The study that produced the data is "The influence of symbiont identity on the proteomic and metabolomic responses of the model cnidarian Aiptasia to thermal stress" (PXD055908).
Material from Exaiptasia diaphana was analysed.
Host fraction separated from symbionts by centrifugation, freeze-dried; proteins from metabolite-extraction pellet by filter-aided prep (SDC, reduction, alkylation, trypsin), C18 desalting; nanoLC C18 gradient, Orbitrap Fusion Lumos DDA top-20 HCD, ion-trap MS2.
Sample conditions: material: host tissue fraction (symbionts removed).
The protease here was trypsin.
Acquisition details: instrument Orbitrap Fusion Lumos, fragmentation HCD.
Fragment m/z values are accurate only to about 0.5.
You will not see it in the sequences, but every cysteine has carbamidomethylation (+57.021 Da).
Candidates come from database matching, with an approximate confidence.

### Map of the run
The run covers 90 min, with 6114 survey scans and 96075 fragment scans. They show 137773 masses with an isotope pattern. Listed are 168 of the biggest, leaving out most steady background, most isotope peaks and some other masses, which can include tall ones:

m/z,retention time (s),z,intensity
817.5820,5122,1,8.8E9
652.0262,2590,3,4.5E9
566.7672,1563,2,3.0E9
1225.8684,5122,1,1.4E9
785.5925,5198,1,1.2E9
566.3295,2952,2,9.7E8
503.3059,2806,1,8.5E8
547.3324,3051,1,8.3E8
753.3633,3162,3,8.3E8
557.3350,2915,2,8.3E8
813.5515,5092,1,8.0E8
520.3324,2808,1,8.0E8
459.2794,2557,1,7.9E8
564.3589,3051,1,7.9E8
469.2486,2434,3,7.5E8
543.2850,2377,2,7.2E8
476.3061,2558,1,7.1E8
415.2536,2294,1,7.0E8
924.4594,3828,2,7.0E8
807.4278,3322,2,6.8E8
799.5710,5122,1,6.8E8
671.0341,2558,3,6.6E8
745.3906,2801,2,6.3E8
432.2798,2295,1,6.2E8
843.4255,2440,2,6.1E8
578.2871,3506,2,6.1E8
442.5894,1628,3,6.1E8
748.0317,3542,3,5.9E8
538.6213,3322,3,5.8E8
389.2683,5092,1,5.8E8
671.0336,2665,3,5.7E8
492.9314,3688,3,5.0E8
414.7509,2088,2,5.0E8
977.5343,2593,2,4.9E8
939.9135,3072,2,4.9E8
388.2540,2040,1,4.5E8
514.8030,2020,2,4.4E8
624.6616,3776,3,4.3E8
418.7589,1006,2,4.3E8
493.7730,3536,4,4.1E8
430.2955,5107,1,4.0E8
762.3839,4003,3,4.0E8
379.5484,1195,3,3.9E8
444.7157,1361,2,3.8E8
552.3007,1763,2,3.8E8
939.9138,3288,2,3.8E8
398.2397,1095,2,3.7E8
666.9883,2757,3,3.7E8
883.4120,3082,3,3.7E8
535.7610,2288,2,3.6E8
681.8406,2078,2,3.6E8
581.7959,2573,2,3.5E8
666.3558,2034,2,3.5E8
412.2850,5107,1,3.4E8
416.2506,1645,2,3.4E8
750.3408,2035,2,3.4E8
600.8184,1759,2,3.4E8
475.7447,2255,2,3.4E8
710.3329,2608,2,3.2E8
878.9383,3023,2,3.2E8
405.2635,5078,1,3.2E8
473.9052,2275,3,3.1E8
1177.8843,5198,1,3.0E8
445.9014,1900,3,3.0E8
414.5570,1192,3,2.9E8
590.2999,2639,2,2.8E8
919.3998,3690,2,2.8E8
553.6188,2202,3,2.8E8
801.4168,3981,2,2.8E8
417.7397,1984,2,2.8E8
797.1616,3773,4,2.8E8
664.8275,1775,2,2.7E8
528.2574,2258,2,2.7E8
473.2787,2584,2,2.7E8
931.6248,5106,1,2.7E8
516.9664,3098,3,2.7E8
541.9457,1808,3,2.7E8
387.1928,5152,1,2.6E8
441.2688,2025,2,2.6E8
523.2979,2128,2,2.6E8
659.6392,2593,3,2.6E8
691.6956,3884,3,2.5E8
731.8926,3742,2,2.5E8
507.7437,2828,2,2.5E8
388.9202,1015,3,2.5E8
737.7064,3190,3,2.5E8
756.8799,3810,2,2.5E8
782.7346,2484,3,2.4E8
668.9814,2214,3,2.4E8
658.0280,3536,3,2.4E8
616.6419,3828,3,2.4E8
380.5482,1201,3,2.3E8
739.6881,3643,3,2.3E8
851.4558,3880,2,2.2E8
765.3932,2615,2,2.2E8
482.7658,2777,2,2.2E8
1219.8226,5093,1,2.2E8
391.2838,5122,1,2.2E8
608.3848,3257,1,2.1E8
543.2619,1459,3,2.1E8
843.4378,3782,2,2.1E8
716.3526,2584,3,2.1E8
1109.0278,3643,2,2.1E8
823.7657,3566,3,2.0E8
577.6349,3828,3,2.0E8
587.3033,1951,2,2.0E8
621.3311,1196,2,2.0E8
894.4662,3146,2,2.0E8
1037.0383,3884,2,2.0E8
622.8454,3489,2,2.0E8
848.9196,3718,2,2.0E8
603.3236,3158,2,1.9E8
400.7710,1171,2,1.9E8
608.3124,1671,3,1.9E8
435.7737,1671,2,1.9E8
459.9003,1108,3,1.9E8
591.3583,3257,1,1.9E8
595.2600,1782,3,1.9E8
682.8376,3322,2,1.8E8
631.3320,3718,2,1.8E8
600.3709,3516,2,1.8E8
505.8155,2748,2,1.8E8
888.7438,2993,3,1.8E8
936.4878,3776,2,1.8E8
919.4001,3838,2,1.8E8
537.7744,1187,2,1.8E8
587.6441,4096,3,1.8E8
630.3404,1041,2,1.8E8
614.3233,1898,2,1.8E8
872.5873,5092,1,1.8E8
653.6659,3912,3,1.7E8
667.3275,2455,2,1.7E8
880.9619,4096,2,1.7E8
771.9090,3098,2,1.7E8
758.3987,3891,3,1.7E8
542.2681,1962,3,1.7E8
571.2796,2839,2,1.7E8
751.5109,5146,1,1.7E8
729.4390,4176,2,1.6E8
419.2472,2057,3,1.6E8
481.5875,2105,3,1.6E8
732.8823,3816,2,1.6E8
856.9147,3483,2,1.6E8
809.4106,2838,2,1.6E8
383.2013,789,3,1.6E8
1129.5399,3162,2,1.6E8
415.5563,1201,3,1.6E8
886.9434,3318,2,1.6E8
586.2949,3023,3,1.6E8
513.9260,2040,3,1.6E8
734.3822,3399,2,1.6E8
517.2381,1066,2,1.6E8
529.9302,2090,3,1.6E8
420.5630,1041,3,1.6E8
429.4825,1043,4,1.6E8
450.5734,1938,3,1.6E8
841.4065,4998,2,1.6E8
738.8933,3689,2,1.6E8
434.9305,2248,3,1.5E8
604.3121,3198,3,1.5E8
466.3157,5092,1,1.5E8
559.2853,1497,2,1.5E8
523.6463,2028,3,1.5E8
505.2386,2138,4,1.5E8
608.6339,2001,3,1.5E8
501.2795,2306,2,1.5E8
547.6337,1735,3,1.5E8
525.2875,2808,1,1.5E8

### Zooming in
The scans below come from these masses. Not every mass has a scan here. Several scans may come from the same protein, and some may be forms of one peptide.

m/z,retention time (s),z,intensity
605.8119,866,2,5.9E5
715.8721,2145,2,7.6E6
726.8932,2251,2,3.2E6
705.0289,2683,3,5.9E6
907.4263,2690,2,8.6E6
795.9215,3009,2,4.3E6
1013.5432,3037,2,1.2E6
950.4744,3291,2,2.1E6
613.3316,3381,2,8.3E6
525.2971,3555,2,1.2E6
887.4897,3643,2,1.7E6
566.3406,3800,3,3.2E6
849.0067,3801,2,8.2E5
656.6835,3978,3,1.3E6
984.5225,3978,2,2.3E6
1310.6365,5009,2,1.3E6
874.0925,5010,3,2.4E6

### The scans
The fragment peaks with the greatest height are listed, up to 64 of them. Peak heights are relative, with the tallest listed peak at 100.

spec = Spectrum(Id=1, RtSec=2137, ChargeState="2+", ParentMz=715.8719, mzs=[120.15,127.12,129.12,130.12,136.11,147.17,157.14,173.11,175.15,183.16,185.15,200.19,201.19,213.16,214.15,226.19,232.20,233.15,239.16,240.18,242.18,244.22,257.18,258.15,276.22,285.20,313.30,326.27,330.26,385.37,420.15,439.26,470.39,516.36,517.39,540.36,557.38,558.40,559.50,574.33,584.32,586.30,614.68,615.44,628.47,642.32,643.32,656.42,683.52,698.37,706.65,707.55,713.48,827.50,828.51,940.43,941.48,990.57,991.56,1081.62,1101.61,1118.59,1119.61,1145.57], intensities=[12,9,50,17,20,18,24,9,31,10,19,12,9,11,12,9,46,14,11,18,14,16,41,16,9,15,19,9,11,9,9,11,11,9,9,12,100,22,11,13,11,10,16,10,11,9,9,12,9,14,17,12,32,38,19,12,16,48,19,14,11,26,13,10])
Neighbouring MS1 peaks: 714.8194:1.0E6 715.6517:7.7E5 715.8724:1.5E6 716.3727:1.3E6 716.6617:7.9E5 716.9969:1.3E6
Top candidate: ALQQYNGVPLDGR
Posterior probability: 99%
Peak assignments: y5 (557.38), y9 (990.57), y2 (232.20), y8 (827.50), y7 (713.48), y1 (175.15), y10 (1118.59), a2 or y1-H2O (157.14), y5 iso1 (558.40), imm. Y (136.11), b3 (313.30), y9 iso1 (991.56), b2 (185.15), y8 iso1 (828.51), a3 (285.20), y10 iso1 (1119.61), y6 (656.42), y2-H2O (214.15), y5-NH3 (540.36), y10-NH3 (1101.61), b5-H2O (586.30)

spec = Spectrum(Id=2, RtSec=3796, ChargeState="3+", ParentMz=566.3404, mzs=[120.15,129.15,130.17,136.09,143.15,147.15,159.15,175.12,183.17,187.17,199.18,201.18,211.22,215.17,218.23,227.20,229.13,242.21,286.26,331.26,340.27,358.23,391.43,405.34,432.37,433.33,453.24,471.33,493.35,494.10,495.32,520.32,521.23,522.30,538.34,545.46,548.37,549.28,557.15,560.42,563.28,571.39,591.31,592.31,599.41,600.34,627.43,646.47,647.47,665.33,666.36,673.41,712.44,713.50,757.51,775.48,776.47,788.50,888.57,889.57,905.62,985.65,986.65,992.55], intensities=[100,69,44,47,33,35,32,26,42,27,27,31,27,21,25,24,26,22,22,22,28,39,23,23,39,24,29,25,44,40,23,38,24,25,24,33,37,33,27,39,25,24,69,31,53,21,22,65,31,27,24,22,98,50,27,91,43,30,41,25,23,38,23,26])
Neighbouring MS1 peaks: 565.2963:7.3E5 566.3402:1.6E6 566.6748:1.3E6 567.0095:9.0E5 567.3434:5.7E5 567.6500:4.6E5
Top candidate: LKIDELPLETLTLAK
Posterior probability: 99%
Peak assignments: b6 (712.44), y7 (775.48), y1-H2O (129.15), y6 (646.47), b5 (599.41), b6 iso1 (713.50), y9++ (493.35), y7 iso1 (776.47), y8 (888.57), y4 (432.37), prec-H2O+++ (560.42), y9 (985.65), y1 (147.15), y5 (545.46), y6 iso1 (647.47), y7-H2O (757.51), y2 (218.23), y8 iso1 (889.57), a5 (571.39), b8-NH3 (905.62), b7++ (405.34), y9 iso1 (986.65), b2 (242.21), y3 (331.26), b5 iso1 (600.34)

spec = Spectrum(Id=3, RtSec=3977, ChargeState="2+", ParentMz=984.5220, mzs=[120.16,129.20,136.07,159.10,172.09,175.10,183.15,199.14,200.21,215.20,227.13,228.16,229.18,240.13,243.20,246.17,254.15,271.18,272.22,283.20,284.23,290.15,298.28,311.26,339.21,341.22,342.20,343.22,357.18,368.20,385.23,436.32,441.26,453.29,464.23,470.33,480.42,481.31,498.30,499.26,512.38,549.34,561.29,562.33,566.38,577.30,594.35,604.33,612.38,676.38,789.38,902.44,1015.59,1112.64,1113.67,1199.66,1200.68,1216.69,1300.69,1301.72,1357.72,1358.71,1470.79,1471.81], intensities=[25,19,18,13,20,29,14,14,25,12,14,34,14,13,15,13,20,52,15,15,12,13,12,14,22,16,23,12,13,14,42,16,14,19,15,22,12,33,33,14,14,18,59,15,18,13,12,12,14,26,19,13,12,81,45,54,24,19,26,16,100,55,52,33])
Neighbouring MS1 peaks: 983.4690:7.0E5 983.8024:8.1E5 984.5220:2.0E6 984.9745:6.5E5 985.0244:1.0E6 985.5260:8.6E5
Top candidate: NGVNILGTSPLLIDAAEDR
Posterior probability: 99%
Peak assignments: y13 (1357.72), y10 (1112.64), y5 (561.29), y13 iso1 (1358.71), y11 (1199.66), y14 (1470.79), b3 (271.18), y10 iso1 (1113.67), b4 (385.23), b5 (498.30), y14 iso1 (1471.81), b5-NH3 (481.31), y1 (175.10), y12 (1300.69), y6 (676.38), y11 iso1 (1200.68), a5 (470.33), b2 (172.09), b3-NH3 (254.15), y7 (789.38), y12 iso1 (1301.72), y5 iso1 (562.33), a3 (243.20), b5 iso1 (499.26), b4-NH3 (368.20), a4 (357.18), y2 (290.15), y8 (902.44), b6-NH3 (594.35), y9 (1015.59), b5-H2O (480.42)

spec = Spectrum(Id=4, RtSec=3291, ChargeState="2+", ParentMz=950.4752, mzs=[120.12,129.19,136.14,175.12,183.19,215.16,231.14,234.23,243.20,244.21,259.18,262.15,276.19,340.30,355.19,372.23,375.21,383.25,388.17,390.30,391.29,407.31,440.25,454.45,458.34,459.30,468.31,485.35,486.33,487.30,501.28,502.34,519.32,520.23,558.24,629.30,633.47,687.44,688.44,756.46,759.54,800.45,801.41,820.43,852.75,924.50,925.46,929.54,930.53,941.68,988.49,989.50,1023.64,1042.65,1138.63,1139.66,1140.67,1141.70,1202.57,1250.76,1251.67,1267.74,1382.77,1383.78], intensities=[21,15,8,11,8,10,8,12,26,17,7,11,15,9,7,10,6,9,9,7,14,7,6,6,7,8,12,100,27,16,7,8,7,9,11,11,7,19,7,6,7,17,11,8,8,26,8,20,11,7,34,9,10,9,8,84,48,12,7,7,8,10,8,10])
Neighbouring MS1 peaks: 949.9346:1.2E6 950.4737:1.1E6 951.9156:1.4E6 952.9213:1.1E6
Top candidate: IEFQDQPIEISDPNVR
Posterior probability: 99%
Peak assignments: y4 (485.35), y10 (1139.66), y10 iso1 (1140.67), y4 iso1 (486.33), b2 (243.20), imm. F (120.12), y8 (929.54), y6 (687.44), y7 (800.45), y4-NH3 (468.31), y7 iso1 (801.41), y1 (175.12), y8 iso1 (930.53), a2 (215.16), b3-H2O (372.23), y11 (1267.74), y9 (1042.65), y3 (388.17), y12 (1382.77), y14-H2O++ (820.43), prec-H2O++ (941.68), b5 (633.47), y6 iso1 (688.44), b3 (390.30), y11-NH3 (1250.76), b4-NH3 (501.28)

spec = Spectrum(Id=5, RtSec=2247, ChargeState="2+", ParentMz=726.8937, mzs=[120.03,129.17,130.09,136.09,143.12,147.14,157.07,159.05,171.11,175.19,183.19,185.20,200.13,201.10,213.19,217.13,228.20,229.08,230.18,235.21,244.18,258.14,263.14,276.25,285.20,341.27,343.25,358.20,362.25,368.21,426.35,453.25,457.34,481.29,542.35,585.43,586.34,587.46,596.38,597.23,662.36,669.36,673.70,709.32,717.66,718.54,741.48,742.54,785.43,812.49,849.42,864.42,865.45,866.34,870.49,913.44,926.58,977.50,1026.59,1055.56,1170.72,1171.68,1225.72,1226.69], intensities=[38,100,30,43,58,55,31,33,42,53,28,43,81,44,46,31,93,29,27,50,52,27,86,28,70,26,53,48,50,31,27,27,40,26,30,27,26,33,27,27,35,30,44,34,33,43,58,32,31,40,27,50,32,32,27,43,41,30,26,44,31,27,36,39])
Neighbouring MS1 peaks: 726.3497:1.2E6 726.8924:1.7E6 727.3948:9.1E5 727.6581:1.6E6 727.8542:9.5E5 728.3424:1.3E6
Top candidate: NLGLENAGVQVNPK
Posterior probability: 99%
Peak assignments: y1-H2O (129.17), b2 (228.20), a2 (200.13), b3 (285.20), y7 (741.48), y1 (147.14), y2 (244.18), y3 (358.20), y10 (1055.56), y9 (926.58), y4 (457.34), y8 (812.49), y12 (1225.72), prec-H2O++ (717.66), y7 iso1 (742.54), y5 (585.43), y3-NH3 (341.27)

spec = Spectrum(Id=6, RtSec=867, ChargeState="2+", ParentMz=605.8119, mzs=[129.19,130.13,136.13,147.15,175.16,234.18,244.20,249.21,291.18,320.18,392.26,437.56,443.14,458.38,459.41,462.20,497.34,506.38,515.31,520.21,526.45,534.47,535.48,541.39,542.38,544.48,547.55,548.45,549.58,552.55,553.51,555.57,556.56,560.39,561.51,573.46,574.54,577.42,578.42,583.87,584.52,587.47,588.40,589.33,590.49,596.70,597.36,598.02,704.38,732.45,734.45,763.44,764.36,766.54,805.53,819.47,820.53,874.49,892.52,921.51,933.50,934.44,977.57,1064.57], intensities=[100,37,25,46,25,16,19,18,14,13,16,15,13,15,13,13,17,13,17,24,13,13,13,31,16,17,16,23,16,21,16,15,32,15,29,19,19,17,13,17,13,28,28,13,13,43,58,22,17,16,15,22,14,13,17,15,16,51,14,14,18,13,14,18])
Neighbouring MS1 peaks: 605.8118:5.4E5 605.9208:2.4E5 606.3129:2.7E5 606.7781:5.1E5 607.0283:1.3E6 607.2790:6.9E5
Top candidate: RSFGGGGLSTGSK
Posterior probability: 99%
Peak assignments: a1 (129.19), y1 (147.15), prec-H2O++ (596.70), y9 (763.44), b2 (244.20), b12 (1064.57), y2 (234.18), b8 (732.45), y4 (392.26), y10 (820.53), b9 (819.47), b11 (977.57), y3 (291.18), y5-NH3 (462.20)

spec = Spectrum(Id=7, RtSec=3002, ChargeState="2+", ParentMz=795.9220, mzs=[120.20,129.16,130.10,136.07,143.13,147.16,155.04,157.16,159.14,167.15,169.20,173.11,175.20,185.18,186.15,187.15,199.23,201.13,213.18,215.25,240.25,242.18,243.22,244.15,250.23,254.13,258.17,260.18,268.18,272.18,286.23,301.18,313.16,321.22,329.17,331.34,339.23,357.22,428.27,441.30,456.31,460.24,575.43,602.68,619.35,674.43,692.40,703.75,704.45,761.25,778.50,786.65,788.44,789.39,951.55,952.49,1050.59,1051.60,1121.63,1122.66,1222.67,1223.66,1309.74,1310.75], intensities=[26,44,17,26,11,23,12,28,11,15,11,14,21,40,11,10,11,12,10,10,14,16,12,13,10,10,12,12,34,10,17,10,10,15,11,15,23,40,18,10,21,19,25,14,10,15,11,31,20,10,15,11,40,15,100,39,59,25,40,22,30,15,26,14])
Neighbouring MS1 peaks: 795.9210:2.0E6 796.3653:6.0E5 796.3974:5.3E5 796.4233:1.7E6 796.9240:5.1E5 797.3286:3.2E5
Top candidate: LAPSTAVYNVDEALK
Posterior probability: 99%
Peak assignments: y8 (951.55), y9 (1050.59), y1-H2O (129.16), y7 (788.44), y10 (1121.63), b2 (185.18), y8 iso1 (952.49), y13++ (703.75), y11 (1222.67), a2 (157.16), imm. Y (136.07), y12 (1309.74), y9 iso1 (1051.60), y5 (575.43), y1 (147.16), y10 iso1 (1122.66), y4 (460.24), y2-H2O (242.18), b2-H2O (167.15), y6 (674.43), y7 iso1 (789.39), y11 iso1 (1223.66), y3 (331.34), y12 iso1 (1310.75), y2 (260.18)

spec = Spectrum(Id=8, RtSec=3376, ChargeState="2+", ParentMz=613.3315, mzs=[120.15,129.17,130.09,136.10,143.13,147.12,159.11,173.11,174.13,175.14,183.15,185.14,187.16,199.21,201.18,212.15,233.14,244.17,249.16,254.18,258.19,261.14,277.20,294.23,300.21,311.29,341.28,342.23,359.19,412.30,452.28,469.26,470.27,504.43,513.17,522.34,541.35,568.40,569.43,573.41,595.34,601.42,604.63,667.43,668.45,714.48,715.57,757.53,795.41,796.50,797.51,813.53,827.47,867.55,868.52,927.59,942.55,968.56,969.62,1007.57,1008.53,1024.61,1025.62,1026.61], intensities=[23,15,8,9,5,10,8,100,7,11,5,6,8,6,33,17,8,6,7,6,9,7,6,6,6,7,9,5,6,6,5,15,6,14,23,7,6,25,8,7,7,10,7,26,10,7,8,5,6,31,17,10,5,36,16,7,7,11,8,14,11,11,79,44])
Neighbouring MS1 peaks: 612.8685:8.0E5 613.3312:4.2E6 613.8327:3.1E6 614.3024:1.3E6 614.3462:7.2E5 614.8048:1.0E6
Top candidate: SLGTAEVVFFR
Posterior probability: 99%
Peak assignments: a2 (173.11), y9 (1025.62), y9 iso1 (1026.61), y7 (867.55), b2 (201.18), y6 (796.50), y5 (667.43), y4 (568.40), imm. F (120.15), y6 iso1 (797.51), y7 iso1 (868.52), y3 (469.26), y9-H2O (1007.57), y9-H2O++ (504.43), y8 (968.56), y1 (175.14), y5 iso1 (668.45), b3 (258.19), b4-H2O (341.28), y4 iso1 (569.43), y8 iso1 (969.62), b4 (359.19), b6-H2O (541.35), y3 iso1 (470.27), b5-H2O (412.30), y3-NH3 (452.28), b2-H2O (183.15), b8 (757.53)

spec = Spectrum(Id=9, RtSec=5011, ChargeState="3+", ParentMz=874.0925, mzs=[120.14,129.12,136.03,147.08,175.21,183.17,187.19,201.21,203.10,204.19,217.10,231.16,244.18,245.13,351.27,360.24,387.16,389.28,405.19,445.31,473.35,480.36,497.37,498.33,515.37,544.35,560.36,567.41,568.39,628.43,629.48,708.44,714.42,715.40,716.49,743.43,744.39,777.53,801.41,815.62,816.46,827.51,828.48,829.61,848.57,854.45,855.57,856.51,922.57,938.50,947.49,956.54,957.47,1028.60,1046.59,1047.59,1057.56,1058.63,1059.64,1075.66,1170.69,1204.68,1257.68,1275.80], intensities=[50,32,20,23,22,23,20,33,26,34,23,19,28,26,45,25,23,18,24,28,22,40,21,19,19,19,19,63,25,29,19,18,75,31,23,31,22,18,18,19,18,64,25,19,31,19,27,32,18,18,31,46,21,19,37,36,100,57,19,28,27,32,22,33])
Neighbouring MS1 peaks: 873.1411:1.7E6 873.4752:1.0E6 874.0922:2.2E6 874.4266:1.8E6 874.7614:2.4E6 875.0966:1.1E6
Top candidate: LSISNLDFGVSDSDITELFSEFGK
Posterior probability: 99%
Peak assignments: y9 (1057.56), y6 (714.42), y7 (827.51), y5 (567.41), y9 iso1 (1058.63), imm. F (120.14), y8 (956.54), y3 (351.27), y4 (480.36), b10 (1046.59), y2 (204.19), b2 (201.21), y1-H2O (129.12), b9 (947.49), b7 (743.43), y6 iso1 (715.40), b6 (628.43), y10 (1170.69), y7 iso1 (828.48), y5 iso1 (568.39), b2-H2O (183.17), y1 (147.08), y8 iso1 (957.47), b5-H2O (497.37), y2-NH3 (187.19), b5 (515.37), b10-H2O (1028.60), y8-H2O (938.50)

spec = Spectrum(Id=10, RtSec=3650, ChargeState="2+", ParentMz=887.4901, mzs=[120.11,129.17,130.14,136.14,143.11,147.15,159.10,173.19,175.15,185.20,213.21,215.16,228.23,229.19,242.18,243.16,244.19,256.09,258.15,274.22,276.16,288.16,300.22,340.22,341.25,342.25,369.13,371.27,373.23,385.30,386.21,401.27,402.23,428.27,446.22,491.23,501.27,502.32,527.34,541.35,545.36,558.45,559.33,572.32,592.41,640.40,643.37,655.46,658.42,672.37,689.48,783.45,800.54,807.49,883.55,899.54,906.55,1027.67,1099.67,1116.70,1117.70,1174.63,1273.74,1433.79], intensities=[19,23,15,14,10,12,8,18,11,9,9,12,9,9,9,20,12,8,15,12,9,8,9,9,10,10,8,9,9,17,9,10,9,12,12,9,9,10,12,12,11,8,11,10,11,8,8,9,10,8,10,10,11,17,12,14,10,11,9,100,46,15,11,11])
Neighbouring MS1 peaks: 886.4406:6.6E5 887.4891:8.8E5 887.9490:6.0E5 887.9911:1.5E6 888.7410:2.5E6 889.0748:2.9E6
Top candidate: TAIDTGVPLVTNFQVAK
Posterior probability: 99%
Peak assignments: y10 (1116.70), y10 iso1 (1117.70), y1-H2O (129.17), imm. F (120.11), b2 (173.19), y7 (807.49), a3 (258.15), y4-NH3 (428.27), y1 (147.15), b6-H2O (541.35), y5 (592.41), b6 (559.33), b5 (502.32), b4 (401.27), y6-NH3 (689.48), y8 (906.55), b7 (658.42), a4 (373.23), y3-NH3 (300.22), y10-NH3 (1099.67), b7-H2O (640.40)

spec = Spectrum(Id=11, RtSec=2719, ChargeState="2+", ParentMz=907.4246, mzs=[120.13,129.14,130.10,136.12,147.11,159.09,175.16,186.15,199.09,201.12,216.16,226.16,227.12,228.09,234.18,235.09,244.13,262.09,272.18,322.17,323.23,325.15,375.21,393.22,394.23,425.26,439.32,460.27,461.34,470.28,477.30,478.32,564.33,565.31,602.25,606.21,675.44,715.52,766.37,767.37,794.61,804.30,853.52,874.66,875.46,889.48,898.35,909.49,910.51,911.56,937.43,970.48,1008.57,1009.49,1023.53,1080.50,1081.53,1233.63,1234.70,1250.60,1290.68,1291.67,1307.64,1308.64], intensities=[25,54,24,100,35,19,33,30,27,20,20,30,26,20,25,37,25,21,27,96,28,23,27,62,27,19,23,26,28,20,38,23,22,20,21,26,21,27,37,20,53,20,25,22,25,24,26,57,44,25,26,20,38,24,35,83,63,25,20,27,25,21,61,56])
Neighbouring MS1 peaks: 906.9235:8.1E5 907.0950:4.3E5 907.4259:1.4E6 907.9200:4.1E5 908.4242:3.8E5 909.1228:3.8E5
Top candidate: SAYALGGLGSGICENESK at M+1
Posterior probability: 99%
Peak assignments: imm. Y (136.12), b3 (322.17), y10 (1080.50), y10 iso1 (1081.53), b4 (393.22), y13 (1307.64), y13 iso1 (1308.64), y1-H2O (129.14), y4 (477.30), y6 (766.37), y9 (1023.53), y1 (147.11), y12 (1250.60), b4-H2O (375.21), y5 (606.21), y4-NH3 (460.27), y2 (234.18), y12-NH3 (1233.63), b7-H2O (602.25), y6 iso1 (767.37), y2-H2O (216.16), y12-NH3 iso1 (1234.70), b2 (159.09)

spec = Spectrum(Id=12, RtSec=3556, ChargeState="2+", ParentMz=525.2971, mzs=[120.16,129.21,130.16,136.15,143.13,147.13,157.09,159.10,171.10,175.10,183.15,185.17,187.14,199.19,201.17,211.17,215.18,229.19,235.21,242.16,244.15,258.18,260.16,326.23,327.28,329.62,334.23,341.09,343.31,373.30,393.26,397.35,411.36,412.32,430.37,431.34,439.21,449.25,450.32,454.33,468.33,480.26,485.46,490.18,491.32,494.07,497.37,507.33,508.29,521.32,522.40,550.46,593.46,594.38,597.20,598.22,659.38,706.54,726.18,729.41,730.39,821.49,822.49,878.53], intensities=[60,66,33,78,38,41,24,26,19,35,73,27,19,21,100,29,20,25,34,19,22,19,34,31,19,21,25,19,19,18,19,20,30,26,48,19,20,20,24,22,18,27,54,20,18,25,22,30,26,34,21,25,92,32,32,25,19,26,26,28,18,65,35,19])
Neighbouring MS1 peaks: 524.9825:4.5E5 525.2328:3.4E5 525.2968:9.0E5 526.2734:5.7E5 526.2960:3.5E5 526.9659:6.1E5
Top candidate: EVDIYGLLK
Posterior probability: 99%
Peak assignments: a2 (201.17), y5 (593.46), imm. Y (136.15), y1-H2O (129.21), y7 (821.49), y4 (430.37), y1 (147.13), y7 iso1 (822.49), y2 (260.16), y5 iso1 (594.38), b3-H2O (326.23), y7++ (411.36), b2-H2O (211.17), y6 (706.54), b2 (229.19), b4-H2O (439.21), y4 iso1 (431.34), b6-H2O (659.38), y2-H2O (242.16), y3 (373.30)

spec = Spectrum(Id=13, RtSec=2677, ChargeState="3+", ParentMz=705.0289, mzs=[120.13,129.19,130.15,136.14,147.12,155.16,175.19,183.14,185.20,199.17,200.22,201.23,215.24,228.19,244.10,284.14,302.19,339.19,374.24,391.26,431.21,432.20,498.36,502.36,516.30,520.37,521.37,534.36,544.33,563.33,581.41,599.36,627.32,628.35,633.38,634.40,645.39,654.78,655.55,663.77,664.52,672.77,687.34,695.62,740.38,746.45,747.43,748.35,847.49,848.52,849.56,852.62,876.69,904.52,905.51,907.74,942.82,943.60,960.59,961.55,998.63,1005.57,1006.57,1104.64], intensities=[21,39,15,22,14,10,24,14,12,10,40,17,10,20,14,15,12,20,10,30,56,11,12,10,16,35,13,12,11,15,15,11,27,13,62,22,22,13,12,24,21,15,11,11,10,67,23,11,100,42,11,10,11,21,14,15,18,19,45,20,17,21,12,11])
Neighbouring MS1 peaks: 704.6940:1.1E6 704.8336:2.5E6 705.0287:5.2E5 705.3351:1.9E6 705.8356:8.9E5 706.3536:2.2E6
Top candidate: NLATEDVQHVTPTQGFNIK at M+1
Posterior probability: 99%
Peak assignments: a2 (200.22), y1-H2O (129.19), b6-NH3 (627.32), imm. F (120.13), y8 (904.52), y9 (1005.57), b2 (228.19), y16++ (907.74), y1 (147.12), y8 iso1 (905.51), b6-NH3 iso1 (628.35), y9 iso1 (1006.57), y10 (1104.64), y3 (374.24)

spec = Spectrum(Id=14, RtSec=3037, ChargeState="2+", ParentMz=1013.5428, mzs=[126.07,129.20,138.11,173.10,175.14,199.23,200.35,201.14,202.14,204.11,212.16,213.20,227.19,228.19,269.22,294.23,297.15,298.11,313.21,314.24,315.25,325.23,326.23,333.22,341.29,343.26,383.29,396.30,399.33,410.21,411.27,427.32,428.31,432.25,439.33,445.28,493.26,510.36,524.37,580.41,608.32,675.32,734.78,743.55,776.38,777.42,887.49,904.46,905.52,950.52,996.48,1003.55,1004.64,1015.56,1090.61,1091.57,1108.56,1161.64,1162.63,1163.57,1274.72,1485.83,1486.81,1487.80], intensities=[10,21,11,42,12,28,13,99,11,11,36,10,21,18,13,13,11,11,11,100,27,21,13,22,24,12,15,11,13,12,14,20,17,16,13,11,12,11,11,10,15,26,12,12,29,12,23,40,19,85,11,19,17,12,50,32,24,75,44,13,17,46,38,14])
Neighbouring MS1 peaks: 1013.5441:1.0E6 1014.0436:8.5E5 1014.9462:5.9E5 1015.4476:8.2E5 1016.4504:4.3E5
Top candidate: TVLINPNIASVQTNEVGEK
Posterior probability: 99%
Peak assignments: b3 (314.24), b2 (201.14), y11 (1161.64), y10 (1090.61), y14 (1485.83), y11 iso1 (1162.63), a2 (173.10), y8 (904.46), y14 iso1 (1486.81), y10 iso1 (1091.57), y7 (776.38), y6 (675.32), y8-NH3 (887.49), y3 (333.22), y1-H2O (129.20), b4 (427.32), y9 (1003.55), y8 iso1 (905.52), y12 (1274.72), y4 (432.25), a4 (399.33), y14++ (743.55), y7 iso1 (777.42), b5-NH3 (524.37)

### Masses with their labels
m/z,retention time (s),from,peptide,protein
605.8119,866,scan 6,RSFGGGGLSTGSK,RRM domain-containing protein (A0A913XAA8)
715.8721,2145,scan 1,ALQQYNGVPLDGR,RRM domain-containing protein (A0A913XAA8)
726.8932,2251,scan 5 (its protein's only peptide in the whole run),NLGLENAGVQVNPK,Thioredoxin reductase (A0A913X354) (rests on one peptide)
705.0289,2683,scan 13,NLATEDVQHVTPTQGFNIK at M+1,ADP-ribosylation factor-like protein 3 (A0A913XRD7)
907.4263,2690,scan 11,SAYALGGLGSGICENESK at M+1,Carbamoyl phosphate synthase arginine-specific large chain (A0A913XRM2)
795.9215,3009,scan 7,LAPSTAVYNVDEALK,Carbamoyl phosphate synthase arginine-specific large chain (A0A913XRM2)
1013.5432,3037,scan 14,TVLINPNIASVQTNEVGEK,Carbamoyl phosphate synthase arginine-specific large chain (A0A913XRM2)
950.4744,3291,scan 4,IEFQDQPIEISDPNVR,Carbamoyl phosphate synthase arginine-specific large chain (A0A913XRM2)
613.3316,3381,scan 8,SLGTAEVVFFR,RRM domain-containing protein (A0A913XAA8)
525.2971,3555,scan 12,EVDIYGLLK,Carbamoyl phosphate synthase arginine-specific large chain (A0A913XRM2)
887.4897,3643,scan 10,TAIDTGVPLVTNFQVAK,Carbamoyl phosphate synthase arginine-specific large chain (A0A913XRM2)
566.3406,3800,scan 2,LKIDELPLETLTLAK,Carbamoyl phosphate synthase arginine-specific large chain (A0A913XRM2)
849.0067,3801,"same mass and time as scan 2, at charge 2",LKIDELPLETLTLAK,Carbamoyl phosphate synthase arginine-specific large chain (A0A913XRM2)
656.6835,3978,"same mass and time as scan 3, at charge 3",NGVNILGTSPLLIDAAEDR,Carbamoyl phosphate synthase arginine-specific large chain (A0A913XRM2)
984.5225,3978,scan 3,NGVNILGTSPLLIDAAEDR,Carbamoyl phosphate synthase arginine-specific large chain (A0A913XRM2)
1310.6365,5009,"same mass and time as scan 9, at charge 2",LSISNLDFGVSDSDITELFSEFGK,RRM domain-containing protein (A0A913XAA8)
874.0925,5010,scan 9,LSISNLDFGVSDSDITELFSEFGK,RRM domain-containing protein (A0A913XAA8)

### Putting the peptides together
- Scans 1, 6, 8 and 9: 4 peptides of RRM domain-containing protein (A0A913XAA8). These scans cover residues 83-119, 133-143 and 150-162 of its 246 residues.
- Scans 2, 3, 4, 7, 10, 11, 12 and 14: 8 peptides of Carbamoyl phosphate synthase arginine-specific large chain (A0A913XRM2). These scans cover residues 118-126, 190-205, 464-482, 566-580, 593-610, 900-914, 1077-1095 and 1459-1475 of its 1501 residues.